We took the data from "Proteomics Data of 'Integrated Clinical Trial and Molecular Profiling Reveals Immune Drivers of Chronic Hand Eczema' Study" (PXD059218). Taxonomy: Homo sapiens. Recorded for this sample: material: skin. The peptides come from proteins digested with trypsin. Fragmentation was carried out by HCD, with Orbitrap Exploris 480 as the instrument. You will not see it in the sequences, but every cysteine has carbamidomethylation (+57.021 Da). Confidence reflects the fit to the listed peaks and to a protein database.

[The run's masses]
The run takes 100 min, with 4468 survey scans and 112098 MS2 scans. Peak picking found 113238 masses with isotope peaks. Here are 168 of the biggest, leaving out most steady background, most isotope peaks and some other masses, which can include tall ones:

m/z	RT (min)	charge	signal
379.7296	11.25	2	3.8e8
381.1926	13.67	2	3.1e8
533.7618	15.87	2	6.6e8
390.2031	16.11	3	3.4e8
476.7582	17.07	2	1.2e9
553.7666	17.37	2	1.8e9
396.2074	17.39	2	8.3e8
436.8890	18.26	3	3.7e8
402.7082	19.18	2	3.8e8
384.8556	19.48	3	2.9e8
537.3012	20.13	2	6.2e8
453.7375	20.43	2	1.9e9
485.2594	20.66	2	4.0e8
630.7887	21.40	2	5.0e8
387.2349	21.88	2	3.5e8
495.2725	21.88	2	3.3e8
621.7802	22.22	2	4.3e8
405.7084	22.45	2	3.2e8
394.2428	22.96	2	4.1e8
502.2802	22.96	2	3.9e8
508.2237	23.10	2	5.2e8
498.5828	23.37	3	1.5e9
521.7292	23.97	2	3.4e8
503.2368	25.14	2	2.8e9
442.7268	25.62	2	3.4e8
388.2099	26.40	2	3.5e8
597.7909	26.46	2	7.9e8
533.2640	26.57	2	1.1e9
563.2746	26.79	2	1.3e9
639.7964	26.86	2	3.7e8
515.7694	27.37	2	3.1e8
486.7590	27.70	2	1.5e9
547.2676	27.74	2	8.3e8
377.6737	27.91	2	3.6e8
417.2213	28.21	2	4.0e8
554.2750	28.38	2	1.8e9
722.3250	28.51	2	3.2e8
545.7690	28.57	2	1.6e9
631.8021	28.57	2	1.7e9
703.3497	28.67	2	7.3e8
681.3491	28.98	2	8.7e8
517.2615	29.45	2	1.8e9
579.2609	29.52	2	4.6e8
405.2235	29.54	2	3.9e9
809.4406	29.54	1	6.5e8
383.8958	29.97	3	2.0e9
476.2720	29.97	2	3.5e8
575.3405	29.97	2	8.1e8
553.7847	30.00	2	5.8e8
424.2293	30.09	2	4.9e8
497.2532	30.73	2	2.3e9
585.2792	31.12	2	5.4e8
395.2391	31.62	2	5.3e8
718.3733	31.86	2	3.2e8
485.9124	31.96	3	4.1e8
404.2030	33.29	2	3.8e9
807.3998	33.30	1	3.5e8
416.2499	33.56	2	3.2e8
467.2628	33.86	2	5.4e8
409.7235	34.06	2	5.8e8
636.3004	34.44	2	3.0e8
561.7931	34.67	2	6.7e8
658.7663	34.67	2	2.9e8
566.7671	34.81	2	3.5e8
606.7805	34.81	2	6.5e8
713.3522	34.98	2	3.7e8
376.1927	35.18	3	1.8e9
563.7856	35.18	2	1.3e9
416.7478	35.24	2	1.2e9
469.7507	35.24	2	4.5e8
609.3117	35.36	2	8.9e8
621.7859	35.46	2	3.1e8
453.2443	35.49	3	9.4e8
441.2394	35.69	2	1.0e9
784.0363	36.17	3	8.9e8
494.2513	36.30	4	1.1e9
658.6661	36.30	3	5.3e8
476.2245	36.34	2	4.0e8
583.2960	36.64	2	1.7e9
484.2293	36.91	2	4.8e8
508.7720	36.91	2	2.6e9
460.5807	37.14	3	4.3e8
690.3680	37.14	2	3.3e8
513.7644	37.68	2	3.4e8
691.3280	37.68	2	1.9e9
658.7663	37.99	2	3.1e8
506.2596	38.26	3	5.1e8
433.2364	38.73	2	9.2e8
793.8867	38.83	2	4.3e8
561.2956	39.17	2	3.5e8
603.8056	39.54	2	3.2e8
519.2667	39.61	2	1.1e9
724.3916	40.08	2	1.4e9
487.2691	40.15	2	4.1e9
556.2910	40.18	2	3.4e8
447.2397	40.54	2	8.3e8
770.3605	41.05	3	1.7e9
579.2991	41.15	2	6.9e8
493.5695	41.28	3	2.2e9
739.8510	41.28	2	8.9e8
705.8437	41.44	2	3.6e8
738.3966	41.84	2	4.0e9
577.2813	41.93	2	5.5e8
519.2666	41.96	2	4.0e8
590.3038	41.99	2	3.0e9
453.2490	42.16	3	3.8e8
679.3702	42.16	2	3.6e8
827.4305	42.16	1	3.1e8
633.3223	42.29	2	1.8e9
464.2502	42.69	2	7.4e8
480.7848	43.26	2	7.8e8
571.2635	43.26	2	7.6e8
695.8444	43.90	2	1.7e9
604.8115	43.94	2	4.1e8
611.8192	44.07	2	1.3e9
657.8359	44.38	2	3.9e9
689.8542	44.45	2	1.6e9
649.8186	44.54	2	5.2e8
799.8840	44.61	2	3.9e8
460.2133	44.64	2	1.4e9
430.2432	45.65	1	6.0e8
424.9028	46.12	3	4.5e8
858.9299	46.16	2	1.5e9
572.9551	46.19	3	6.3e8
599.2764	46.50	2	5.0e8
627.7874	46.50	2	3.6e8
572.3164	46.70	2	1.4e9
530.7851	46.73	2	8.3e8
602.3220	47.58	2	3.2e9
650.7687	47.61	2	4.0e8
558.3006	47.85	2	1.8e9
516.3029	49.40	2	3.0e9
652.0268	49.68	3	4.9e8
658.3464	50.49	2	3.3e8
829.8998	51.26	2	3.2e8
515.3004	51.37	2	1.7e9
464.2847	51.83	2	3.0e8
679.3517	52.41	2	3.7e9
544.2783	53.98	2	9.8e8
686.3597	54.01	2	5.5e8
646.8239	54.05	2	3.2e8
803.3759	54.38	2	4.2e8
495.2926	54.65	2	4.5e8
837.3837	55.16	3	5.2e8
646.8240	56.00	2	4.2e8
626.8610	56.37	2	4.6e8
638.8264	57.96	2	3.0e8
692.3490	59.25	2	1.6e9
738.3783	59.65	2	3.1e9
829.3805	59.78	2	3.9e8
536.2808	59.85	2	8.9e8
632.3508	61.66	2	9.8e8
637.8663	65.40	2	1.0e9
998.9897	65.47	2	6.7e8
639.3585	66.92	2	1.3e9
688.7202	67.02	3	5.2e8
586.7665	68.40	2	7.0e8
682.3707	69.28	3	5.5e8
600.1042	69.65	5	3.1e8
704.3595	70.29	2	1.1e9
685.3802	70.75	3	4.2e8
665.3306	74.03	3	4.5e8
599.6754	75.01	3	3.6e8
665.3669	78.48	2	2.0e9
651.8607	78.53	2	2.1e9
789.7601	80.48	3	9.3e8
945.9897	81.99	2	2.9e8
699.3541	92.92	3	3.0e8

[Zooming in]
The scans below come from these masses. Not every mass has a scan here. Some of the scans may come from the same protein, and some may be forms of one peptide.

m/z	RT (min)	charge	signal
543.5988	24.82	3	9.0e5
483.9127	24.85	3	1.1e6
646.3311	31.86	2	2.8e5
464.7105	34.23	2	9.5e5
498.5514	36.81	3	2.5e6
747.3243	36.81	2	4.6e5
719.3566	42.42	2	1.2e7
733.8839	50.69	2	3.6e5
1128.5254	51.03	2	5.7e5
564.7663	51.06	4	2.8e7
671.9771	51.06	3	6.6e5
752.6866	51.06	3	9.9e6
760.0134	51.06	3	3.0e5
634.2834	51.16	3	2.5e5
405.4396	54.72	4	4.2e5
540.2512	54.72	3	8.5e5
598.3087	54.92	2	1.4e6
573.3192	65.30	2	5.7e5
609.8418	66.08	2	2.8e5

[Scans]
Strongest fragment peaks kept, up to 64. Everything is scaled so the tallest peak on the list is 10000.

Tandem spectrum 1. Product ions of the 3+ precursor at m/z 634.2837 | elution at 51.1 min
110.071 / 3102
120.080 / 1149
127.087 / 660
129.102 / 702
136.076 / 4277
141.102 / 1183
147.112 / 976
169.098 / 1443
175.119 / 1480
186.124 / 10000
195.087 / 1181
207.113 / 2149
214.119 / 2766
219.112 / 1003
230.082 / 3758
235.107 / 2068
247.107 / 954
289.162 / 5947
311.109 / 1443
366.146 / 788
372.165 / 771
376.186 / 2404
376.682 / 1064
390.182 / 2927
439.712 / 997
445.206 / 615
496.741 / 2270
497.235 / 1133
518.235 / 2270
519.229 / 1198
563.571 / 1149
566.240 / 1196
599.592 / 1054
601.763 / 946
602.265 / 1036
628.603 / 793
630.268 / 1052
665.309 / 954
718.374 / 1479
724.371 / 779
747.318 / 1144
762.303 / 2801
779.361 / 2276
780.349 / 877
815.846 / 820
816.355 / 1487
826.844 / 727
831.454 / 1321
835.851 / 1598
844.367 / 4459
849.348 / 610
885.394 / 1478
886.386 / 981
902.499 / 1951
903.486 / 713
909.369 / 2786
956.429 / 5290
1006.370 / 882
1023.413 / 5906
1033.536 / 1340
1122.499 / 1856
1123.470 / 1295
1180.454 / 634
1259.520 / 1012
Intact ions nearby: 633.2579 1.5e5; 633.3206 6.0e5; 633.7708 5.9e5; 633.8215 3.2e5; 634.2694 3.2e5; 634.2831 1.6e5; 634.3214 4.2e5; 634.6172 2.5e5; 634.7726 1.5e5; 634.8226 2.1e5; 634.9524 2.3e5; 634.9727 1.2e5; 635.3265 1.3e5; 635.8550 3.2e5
Interpretation: NVGHSFHVNFEDNDNR
ID confidence: very high
Annotated peaks:
110.071 → Imm-H
120.080 → Imm-F
175.119 → y1
186.124 → a2
195.087 → internal GH
207.113 → internal SF-CO
214.119 → b2
235.107 → internal SF
289.162 → y2
372.165 → internal HSF
390.182 → b7²⁺
439.712 → b8²⁺
496.741 → b9²⁺
518.235 → y4
628.603 → parent-NH3³⁺
630.268 → y10²⁺
747.318 → y12²⁺
762.303 → y6
779.361 → b7
815.846 → y13²⁺
816.355 → y13²⁺ isotope
835.851 → y14-NH3²⁺
844.367 → y14²⁺
885.394 → y15-NH3²⁺
909.369 → y7
1006.370 → y8-NH3
1023.413 → y8
1122.499 → y9
1259.520 → y10

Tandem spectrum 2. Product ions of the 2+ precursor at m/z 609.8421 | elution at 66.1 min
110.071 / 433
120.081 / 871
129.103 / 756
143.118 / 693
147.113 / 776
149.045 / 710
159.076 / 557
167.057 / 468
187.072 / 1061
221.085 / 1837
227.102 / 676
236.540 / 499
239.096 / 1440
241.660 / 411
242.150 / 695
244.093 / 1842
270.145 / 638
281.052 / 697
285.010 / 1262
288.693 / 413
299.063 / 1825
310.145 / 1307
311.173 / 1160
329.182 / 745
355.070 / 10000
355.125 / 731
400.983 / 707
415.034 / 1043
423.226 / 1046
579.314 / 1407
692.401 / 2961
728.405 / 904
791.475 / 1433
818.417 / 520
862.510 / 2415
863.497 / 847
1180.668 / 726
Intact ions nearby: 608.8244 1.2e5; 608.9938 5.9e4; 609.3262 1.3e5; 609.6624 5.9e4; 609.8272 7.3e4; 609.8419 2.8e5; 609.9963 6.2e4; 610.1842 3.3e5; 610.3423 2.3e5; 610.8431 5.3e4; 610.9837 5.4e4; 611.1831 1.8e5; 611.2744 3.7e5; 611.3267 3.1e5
Interpretation: ADGLAVIGVLM[Dioxidation]K
ID confidence: high
Annotated peaks:
129.103 → y1-H2O
147.113 → y1
159.076 → a2
187.072 → b2
242.150 → internal GLA
244.093 → b3
310.145 → y2
423.226 → y3
579.314 → y5
692.401 → y6
791.475 → y7
862.510 → y8

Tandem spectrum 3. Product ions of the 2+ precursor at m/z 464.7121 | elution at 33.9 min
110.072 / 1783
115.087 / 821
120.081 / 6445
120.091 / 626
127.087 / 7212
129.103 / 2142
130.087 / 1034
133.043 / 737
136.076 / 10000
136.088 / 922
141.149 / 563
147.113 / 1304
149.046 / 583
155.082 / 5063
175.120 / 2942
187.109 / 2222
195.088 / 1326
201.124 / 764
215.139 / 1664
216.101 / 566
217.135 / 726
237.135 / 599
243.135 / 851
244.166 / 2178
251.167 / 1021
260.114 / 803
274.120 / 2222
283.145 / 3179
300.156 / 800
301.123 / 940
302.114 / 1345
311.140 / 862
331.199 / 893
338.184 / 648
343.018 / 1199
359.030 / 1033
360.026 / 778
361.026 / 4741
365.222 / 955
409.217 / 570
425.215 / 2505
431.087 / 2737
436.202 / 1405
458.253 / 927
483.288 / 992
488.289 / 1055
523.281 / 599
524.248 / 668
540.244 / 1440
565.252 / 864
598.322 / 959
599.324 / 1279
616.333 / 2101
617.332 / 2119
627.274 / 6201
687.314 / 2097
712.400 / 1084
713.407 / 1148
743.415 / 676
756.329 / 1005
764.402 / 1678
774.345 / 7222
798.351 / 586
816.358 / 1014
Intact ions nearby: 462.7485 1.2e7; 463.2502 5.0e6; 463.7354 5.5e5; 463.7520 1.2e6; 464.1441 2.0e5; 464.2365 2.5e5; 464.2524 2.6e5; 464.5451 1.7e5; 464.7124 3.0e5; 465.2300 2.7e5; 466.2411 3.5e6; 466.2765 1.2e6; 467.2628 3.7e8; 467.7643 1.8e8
Interpretation: GPFSDSYR
ID confidence: very high
Annotated peaks:
120.081 → Imm-F
127.087 → a2
136.076 → Imm-Y
155.082 → b2
175.120 → y1
338.184 → y2
425.215 → y3
436.202 → y7²⁺
540.244 → y4
627.274 → y5
756.329 → y6-H2O
774.345 → y6

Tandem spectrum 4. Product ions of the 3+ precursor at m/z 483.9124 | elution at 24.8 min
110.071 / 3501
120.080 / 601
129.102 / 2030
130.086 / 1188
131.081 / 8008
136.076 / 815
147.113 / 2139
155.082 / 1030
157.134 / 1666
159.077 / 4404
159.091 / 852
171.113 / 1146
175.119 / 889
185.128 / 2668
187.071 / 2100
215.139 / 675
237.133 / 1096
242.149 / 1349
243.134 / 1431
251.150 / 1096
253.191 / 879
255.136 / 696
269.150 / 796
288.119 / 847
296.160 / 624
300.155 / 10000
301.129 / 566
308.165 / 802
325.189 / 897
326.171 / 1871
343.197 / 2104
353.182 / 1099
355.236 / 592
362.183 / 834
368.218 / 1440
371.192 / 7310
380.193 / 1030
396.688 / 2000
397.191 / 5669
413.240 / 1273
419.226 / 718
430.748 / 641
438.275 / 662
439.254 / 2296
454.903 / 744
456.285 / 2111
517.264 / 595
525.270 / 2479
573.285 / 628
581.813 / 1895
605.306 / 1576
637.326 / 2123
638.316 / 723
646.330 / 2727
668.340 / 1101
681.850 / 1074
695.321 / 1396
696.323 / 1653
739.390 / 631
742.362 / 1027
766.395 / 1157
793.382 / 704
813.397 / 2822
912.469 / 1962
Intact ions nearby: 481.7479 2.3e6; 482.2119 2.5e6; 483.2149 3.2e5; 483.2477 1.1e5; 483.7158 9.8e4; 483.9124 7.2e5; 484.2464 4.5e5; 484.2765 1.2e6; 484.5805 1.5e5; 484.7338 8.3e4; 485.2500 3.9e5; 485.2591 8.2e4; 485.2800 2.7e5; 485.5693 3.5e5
Interpretation: SAELHVAHWNSAK
ID confidence: very high
Annotated peaks:
110.071 → Imm-H
129.102 → y1-H2O
130.086 → y1-NH3
131.081 → a2
147.113 → y1
159.077 → b2
159.091 → Imm-W
288.119 → b3
362.183 → internal ELH-H2O
380.193 → internal ELH
419.226 → y4
454.903 → y12³⁺
525.270 → y9²⁺
573.285 → b10²⁺
581.813 → y10²⁺
605.306 → y5
637.326 → b6
646.330 → y11²⁺
681.850 → y12²⁺
742.362 → y6
813.397 → y7
912.469 → y8

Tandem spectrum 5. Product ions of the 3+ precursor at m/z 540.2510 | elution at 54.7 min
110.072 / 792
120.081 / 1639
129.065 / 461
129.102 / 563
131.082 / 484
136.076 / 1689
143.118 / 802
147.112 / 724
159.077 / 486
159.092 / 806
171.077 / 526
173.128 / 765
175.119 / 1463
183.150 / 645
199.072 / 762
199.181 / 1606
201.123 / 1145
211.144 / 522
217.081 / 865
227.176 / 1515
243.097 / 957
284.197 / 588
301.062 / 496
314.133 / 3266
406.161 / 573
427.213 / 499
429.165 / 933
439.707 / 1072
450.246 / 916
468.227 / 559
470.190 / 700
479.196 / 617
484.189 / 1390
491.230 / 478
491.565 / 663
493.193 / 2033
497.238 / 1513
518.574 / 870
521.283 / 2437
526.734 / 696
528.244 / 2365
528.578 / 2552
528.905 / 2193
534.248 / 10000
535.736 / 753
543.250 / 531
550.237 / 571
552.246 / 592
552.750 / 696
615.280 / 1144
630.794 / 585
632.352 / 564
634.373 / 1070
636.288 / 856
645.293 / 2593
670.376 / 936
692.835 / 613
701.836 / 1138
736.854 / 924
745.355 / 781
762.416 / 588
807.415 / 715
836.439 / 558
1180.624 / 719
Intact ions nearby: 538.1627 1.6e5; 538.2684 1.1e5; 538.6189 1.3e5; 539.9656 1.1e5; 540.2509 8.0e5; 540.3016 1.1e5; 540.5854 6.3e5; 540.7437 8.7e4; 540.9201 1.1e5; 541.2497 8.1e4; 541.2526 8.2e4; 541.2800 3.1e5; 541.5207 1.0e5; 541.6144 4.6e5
Interpretation: ESISVSSEQLAQFR with a calcium ion in place of two protons (+37.947 Da); the site is not settled
ID confidence: high
Annotated peaks:
120.081 → Imm-F
175.119 → y1
199.072 → b2-H2O
217.081 → b2
450.246 → y3
468.227 → y12³⁺
497.238 → y13³⁺
521.283 → y4
534.248 → parent-H2O³⁺
552.246 → y9²⁺
552.750 → y9²⁺ isotope
634.373 → y5
636.288 → y11-H2O²⁺
645.293 → y11²⁺
692.835 → y12-H2O²⁺
701.836 → y12²⁺
745.355 → y13²⁺
762.416 → y6

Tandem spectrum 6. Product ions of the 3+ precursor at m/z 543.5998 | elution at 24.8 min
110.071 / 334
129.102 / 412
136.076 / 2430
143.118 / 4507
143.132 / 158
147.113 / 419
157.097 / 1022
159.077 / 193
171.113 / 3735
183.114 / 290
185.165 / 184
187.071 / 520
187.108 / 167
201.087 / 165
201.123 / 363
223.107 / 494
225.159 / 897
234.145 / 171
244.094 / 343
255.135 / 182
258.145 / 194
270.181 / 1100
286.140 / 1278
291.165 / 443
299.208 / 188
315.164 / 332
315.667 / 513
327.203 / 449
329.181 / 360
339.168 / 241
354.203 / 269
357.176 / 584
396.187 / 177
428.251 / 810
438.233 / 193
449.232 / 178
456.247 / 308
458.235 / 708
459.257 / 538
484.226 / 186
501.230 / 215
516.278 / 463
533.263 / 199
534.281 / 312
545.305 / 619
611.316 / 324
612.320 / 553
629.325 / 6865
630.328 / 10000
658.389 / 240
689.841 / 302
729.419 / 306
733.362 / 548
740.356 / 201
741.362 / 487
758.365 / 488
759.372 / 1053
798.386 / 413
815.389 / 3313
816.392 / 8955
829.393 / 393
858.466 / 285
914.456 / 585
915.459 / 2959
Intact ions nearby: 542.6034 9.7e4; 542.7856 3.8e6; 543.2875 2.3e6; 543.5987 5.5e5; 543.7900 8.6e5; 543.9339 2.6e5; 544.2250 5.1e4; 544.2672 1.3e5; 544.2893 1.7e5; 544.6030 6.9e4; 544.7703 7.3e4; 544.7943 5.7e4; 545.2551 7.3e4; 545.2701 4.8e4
Interpretation: YSAELHVAHW[Oxidation]NSAK
ID confidence: very low
Annotated peaks:
110.071 → Imm-H
129.102 → y1-H2O
136.076 → Imm-Y
147.113 → y1
201.123 → y2-NH3
223.107 → a2
533.263 → y9²⁺
689.841 → y12²⁺
733.362 → y13²⁺
758.365 → y6
829.393 → y7

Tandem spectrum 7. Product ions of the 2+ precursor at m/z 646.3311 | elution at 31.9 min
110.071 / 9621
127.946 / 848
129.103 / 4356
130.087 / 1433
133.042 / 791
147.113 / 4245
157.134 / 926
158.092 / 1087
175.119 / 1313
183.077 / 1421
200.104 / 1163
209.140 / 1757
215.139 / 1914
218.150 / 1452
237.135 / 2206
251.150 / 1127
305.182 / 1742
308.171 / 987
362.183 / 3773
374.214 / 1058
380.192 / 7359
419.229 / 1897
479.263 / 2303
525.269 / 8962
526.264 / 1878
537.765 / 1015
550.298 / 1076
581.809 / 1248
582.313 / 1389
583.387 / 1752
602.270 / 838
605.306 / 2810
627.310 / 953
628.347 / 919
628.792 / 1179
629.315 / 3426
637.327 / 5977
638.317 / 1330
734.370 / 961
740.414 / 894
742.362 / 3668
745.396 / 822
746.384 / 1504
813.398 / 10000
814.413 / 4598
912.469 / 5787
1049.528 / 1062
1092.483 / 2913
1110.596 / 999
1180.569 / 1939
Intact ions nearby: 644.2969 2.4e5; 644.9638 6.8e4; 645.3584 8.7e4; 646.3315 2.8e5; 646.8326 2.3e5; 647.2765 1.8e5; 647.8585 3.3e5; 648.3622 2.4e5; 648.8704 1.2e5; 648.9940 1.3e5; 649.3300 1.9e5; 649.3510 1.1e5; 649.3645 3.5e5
Relative to scan 4, the neutral mass is about 158.07 Da lighter. Shared peaks include scan 4's y1, y4, y5, y6, y7, y8, y9²⁺ and y10²⁺. Shifted by that mass: scan 4's b6 to 479.263 (b4 here).
Interpretation: ELHVAHWNSAK
ID confidence: very high
Annotated peaks:
110.071 → Imm-H
129.103 → y1-H2O
130.087 → y1-NH3
147.113 → y1
209.140 → internal HV-CO
215.139 → a2
218.150 → y2
237.135 → internal HV
251.150 → internal LH
305.182 → y3
308.171 → internal HVA
362.183 → b3-H2O
380.192 → b3
419.229 → y4
479.263 → b4
525.269 → y9²⁺
537.765 → b9²⁺
550.298 → b5
581.809 → y10²⁺
582.313 → y10²⁺ isotope
605.306 → y5
637.327 → parent-H2O²⁺
742.362 → y6
813.398 → y7
912.469 → y8
1049.528 → y9

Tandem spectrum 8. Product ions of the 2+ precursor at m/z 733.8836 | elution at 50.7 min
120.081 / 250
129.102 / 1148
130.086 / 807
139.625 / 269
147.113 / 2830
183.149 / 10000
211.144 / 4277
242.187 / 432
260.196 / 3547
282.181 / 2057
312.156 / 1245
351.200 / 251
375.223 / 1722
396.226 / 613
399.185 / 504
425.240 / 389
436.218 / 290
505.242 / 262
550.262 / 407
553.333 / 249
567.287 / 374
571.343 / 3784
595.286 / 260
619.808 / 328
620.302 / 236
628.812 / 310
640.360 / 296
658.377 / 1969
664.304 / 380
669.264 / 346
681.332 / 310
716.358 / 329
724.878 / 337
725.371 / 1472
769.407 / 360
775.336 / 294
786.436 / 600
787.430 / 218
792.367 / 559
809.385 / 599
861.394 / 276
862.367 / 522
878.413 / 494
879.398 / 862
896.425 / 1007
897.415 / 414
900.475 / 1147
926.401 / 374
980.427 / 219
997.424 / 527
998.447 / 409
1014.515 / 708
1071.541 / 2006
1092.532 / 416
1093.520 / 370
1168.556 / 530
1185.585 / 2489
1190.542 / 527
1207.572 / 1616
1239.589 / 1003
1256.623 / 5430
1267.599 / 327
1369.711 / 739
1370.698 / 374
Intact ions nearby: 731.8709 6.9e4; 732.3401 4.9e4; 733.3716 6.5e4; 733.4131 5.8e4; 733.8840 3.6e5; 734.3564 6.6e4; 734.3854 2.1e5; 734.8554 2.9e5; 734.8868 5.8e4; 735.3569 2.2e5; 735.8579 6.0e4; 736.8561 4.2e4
Interpretation: PIANGNNQSPVDIK
ID confidence: very high
Annotated peaks:
129.102 → y1-H2O
130.086 → y1-NH3
147.113 → y1
183.149 → a2
211.144 → b2
242.187 → y2-H2O
260.196 → y2
282.181 → b3
312.156 → internal PVD
375.223 → y3
396.226 → b4
399.185 → internal SPVD
425.240 → internal PVDI
436.218 → b5-NH3
550.262 → b6-NH3
553.333 → y5-H2O
567.287 → b6
571.343 → y5
619.808 → y12-H2O²⁺
620.302 → y12-NH3²⁺
628.812 → y12²⁺
640.360 → y6-H2O
658.377 → y6
664.304 → b7-NH3
681.332 → b7
724.878 → parent-H2O²⁺
725.371 → parent-NH3²⁺
769.407 → y7-NH3
786.436 → y7
792.367 → b8-NH3
809.385 → b8
878.413 → b9-H2O
879.398 → b9-NH3
896.425 → b9
900.475 → y8
1014.515 → y9
1071.541 → y10
1092.532 → b11
1168.556 → y11-NH3
1185.585 → y11
1190.542 → b12-NH3
1207.572 → b12
1239.589 → y12-NH3
1256.623 → y12
1369.711 → y13

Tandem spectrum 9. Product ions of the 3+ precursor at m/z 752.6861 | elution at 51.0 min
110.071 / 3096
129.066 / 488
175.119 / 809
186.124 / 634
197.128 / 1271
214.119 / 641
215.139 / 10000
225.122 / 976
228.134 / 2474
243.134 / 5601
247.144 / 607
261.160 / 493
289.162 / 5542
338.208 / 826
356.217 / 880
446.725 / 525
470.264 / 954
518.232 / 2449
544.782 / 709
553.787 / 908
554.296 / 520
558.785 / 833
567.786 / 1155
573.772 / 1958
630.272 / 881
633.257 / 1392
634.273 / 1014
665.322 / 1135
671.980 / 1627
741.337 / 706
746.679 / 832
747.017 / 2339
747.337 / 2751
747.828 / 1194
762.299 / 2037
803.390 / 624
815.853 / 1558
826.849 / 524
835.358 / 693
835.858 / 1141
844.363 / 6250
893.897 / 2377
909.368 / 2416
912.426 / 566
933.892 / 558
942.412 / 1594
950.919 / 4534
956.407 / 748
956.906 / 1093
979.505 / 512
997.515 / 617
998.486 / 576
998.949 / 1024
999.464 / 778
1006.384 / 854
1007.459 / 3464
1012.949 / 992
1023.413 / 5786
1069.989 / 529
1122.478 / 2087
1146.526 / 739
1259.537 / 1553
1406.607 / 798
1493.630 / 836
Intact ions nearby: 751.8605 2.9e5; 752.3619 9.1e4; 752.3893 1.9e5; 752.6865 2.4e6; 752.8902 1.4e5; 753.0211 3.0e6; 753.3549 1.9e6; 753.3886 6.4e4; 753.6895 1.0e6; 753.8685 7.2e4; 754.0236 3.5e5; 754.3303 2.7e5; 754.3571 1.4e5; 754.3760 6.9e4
Relative to scan 1, the neutral mass is about 355.21 Da heavier. Shared peaks include that scan's y6, y7, y8, y9, y10, y10²⁺, y13²⁺ and y14²⁺. Moved by the same mass, divided by the ion's charge: scan 1's b7²⁺ to 567.786 (b10²⁺ here).
Interpretation: EIINVGHSFHVNFEDNDNR
ID confidence: very high
Annotated peaks:
110.071 → Imm-H
175.119 → y1
186.124 → internal NV-CO
214.119 → internal NV
215.139 → a2
225.122 → b2-H2O
228.134 → internal IN
243.134 → b2
289.162 → y2
338.208 → b3-H2O
356.217 → b3
470.264 → b4
518.232 → y4
558.785 → b10-H2O²⁺
567.786 → b10²⁺
630.272 → y10²⁺
633.257 → y5
671.980 → y17³⁺
746.679 → parent-H2O³⁺
747.017 → parent-NH3³⁺
762.299 → y6
803.390 → b14-H2O²⁺
815.853 → y13²⁺
835.358 → y14-H2O²⁺
835.858 → y14-H2O²⁺ isotope
844.363 → y14²⁺
893.897 → y15²⁺
909.368 → y7
942.412 → y16-NH3²⁺
950.919 → y16²⁺
979.505 → b9-H2O
997.515 → b9
998.949 → y17-NH3²⁺
1006.384 → y8-NH3
1007.459 → y17²⁺
1023.413 → y8
1122.478 → y9
1259.537 → y10
1406.607 → y11
1493.630 → y12

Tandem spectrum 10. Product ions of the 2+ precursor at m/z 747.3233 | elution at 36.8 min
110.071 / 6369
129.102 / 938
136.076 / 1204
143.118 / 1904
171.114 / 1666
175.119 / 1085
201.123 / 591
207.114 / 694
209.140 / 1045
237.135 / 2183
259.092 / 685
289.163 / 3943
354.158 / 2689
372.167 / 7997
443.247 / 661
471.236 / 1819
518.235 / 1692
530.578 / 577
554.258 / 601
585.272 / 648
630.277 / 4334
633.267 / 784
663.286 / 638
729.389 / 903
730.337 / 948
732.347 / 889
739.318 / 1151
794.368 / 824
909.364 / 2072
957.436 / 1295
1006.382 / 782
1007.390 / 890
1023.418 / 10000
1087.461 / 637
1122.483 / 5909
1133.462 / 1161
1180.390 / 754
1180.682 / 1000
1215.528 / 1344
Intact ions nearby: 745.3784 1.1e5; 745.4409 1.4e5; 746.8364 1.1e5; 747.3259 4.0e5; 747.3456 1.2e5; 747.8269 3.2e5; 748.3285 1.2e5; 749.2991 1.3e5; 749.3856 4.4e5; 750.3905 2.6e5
Compared with scan 1, this peptide measures about 407.20 Da lighter. Recurring here: that scan's y1, y2, y4, y7, y8, y9 and y10²⁺. Shifted by that mass: that scan's b7 to 372.167 (b3 here).
Interpretation: SFHVNFEDNDNR
ID confidence: very high
Annotated peaks:
110.071 → Imm-H
175.119 → y1
207.114 → a2
209.140 → internal HV-CO
237.135 → internal HV
289.163 → y2
354.158 → b3-H2O
372.167 → b3
471.236 → b4
518.235 → y4
585.272 → b5
630.277 → y10²⁺
633.267 → y5
732.347 → b6
909.364 → y7
1006.382 → y8-NH3
1007.390 → y8-NH3 isotope
1023.418 → y8
1122.483 → y9

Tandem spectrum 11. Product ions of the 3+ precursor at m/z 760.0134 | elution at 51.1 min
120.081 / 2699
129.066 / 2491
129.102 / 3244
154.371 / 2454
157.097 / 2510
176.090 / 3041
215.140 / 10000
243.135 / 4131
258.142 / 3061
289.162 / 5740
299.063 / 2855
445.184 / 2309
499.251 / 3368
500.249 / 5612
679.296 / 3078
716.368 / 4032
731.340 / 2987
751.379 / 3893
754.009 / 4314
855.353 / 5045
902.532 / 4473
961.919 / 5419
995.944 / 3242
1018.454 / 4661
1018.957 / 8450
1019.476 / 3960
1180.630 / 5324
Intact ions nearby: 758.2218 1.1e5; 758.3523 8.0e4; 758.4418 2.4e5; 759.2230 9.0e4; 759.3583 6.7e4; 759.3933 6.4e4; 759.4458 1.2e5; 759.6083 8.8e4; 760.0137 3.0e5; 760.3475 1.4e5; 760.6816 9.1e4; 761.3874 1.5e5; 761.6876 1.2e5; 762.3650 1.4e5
Interpretation: EIINVGHSFHVNFEDNDNR with a sodium ion in place of a proton (+21.982 Da); the site is not settled
ID confidence: low
Annotated peaks:
120.081 → Imm-F
129.102 → internal VG-CO
157.097 → internal VG
215.140 → a2
243.135 → b2
289.162 → y2
499.251 → b9²⁺
754.009 → parent-H2O³⁺
855.353 → y14²⁺
961.919 → y16²⁺
1018.454 → y17²⁺
1018.957 → y17²⁺ isotope

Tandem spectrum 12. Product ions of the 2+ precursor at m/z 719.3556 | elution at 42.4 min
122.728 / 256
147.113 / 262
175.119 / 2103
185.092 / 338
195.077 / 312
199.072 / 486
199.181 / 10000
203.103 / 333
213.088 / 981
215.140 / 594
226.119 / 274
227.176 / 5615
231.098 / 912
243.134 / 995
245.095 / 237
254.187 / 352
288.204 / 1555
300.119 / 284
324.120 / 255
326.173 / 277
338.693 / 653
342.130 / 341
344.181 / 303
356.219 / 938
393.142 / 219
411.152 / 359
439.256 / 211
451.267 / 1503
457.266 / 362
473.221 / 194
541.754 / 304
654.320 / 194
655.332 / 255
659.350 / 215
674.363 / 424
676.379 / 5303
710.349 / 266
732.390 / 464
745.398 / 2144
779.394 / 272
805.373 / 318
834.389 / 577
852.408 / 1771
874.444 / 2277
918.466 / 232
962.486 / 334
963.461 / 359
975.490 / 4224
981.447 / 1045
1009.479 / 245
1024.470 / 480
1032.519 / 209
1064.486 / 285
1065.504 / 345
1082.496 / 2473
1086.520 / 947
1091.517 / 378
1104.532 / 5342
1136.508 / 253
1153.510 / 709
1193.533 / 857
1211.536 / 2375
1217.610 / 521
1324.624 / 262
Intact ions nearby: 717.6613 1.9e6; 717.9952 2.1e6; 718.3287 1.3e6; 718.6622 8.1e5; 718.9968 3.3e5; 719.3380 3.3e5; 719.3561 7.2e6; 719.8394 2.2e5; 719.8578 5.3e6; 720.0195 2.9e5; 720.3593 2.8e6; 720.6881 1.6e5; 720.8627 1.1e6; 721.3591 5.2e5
Interpretation: LEIQQM[Oxidation]FDELR
ID confidence: high
Annotated peaks:
175.119 → y1
215.140 → a2
243.134 → b2
288.204 → y2
356.219 → b3
541.754 → y8²⁺
710.349 → parent-H2O²⁺
1064.486 → y8-H2O
1082.496 → y8
1324.624 → y10

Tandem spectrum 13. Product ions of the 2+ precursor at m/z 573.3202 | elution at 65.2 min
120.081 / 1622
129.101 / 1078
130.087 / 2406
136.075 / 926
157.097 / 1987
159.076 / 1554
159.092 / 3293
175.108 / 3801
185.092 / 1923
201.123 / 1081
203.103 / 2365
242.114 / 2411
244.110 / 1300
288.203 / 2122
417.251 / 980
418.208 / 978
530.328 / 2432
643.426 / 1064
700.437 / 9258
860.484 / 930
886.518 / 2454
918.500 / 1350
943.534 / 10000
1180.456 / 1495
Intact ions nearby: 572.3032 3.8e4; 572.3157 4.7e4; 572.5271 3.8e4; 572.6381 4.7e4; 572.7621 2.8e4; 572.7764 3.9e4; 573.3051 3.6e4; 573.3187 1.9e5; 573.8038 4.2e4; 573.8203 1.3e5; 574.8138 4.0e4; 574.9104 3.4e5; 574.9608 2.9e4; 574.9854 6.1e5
Interpretation: TTGWGILEIR
ID confidence: very high
Annotated peaks:
159.076 → internal TG
159.092 → Imm-W
175.108 → a2
185.092 → b2-H2O
203.103 → b2
242.114 → b3-H2O
244.110 → internal GW
288.203 → y2
417.251 → y3
530.328 → y4
643.426 → y5
700.437 → y6
886.518 → y7
943.534 → y8

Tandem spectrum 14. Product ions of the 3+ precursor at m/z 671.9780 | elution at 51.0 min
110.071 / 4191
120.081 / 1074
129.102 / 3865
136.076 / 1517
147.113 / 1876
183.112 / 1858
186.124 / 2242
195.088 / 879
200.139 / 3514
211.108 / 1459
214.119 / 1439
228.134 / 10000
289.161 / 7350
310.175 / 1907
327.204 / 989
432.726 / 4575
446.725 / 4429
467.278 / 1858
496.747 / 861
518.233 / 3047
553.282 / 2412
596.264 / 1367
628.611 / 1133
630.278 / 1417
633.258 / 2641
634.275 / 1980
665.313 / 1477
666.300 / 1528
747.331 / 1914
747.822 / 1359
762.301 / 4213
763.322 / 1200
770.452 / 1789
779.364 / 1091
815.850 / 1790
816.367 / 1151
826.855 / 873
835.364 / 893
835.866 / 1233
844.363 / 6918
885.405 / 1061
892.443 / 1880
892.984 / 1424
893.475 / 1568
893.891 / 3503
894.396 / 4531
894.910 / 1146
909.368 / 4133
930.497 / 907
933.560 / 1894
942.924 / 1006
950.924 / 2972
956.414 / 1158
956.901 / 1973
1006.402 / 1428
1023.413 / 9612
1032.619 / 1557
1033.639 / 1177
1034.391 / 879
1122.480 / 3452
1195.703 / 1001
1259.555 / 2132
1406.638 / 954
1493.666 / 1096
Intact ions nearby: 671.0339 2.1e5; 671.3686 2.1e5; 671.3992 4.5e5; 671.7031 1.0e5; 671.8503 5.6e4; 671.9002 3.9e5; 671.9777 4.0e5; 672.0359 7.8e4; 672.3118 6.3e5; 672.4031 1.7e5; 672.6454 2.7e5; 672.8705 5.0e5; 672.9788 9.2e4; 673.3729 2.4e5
Compared with scan 1, this peptide measures about 113.08 Da heavier. Recurring here: that scan's y6, y7, y8, y9, y10²⁺, y12²⁺, y13²⁺ and y14²⁺. Shifted by that mass, divided by the ion's charge: that scan's b2 to 327.204 (b3 here), b7 to 892.443 (b8 here), b7²⁺ to 446.725 (b8²⁺ here), b9²⁺ to 553.282 (b10²⁺ here).
Interpretation: INVGHSFHVNFEDNDNR
ID confidence: very high
Annotated peaks:
110.071 → Imm-H
120.081 → Imm-F
186.124 → internal NV-CO
195.088 → internal GH
200.139 → a2
211.108 → b2-NH3
214.119 → internal NV
228.134 → b2
289.161 → y2
310.175 → b3-NH3
327.204 → b3
446.725 → b8²⁺
518.233 → y4
553.282 → b10²⁺
596.264 → y15³⁺
630.278 → y10²⁺
633.258 → y5
666.300 → parent-NH3³⁺
747.331 → y12²⁺
762.301 → y6
815.850 → y13²⁺
835.364 → y14-H2O²⁺
835.866 → y14-H2O²⁺ isotope
844.363 → y14²⁺
892.443 → b8
893.891 → y15²⁺
894.396 → y15²⁺ isotope
909.368 → y7
950.924 → y16²⁺
1023.413 → y8
1122.480 → y9
1259.555 → y10

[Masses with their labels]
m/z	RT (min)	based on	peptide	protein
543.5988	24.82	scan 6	YSAELHVAHW[Oxidation]NSAK (only a guess)	CA1, if the peptide is right
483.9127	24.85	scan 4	SAELHVAHWNSAK	CA1
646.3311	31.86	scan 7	ELHVAHWNSAK	CA1
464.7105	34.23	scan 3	GPFSDSYR	CA1
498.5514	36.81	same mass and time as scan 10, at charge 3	SFHVNFEDNDNR	CA1
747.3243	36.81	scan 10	SFHVNFEDNDNR	CA1
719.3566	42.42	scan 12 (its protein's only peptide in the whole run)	LEIQQM[Oxidation]FDELR	MAP3K21 (rests on one peptide)
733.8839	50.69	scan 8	PIANGNNQSPVDIK	CA1
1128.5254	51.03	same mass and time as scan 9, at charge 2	EIINVGHSFHVNFEDNDNR	CA1
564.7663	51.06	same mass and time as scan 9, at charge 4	EIINVGHSFHVNFEDNDNR	CA1
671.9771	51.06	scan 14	INVGHSFHVNFEDNDNR	CA1
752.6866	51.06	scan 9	EIINVGHSFHVNFEDNDNR	CA1
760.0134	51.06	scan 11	EIINVGHSFHVNFEDNDNR, carrying a sodium ion in place of a proton (+21.982 Da) at an undetermined site (only a guess)	CA1, if the peptide is right
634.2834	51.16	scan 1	NVGHSFHVNFEDNDNR	CA1
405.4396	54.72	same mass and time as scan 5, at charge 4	ESISVSSEQLAQFR + a calcium ion in place of two protons (+37.947 Da) (site open)	CA1
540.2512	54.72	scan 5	ESISVSSEQLAQFR, carrying a calcium ion in place of two protons (+37.947 Da) at an undetermined site	CA1
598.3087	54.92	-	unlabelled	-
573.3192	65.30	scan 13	TTGWGILEIR	PLBD1
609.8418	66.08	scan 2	ADGLAVIGVLM[Dioxidation]K	CA1

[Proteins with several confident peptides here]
- Scans 1, 2, 3, 4, 5, 7, 8, 9, 10 and 14: 10 peptides of Carbonic anhydrase 1 (CA1, P00915). These scans cover residues 22-35, 59-77, 83-90, 116-128, 139-150 and 215-228 of its 261 residues. Scans 6 and 11 may belong here too.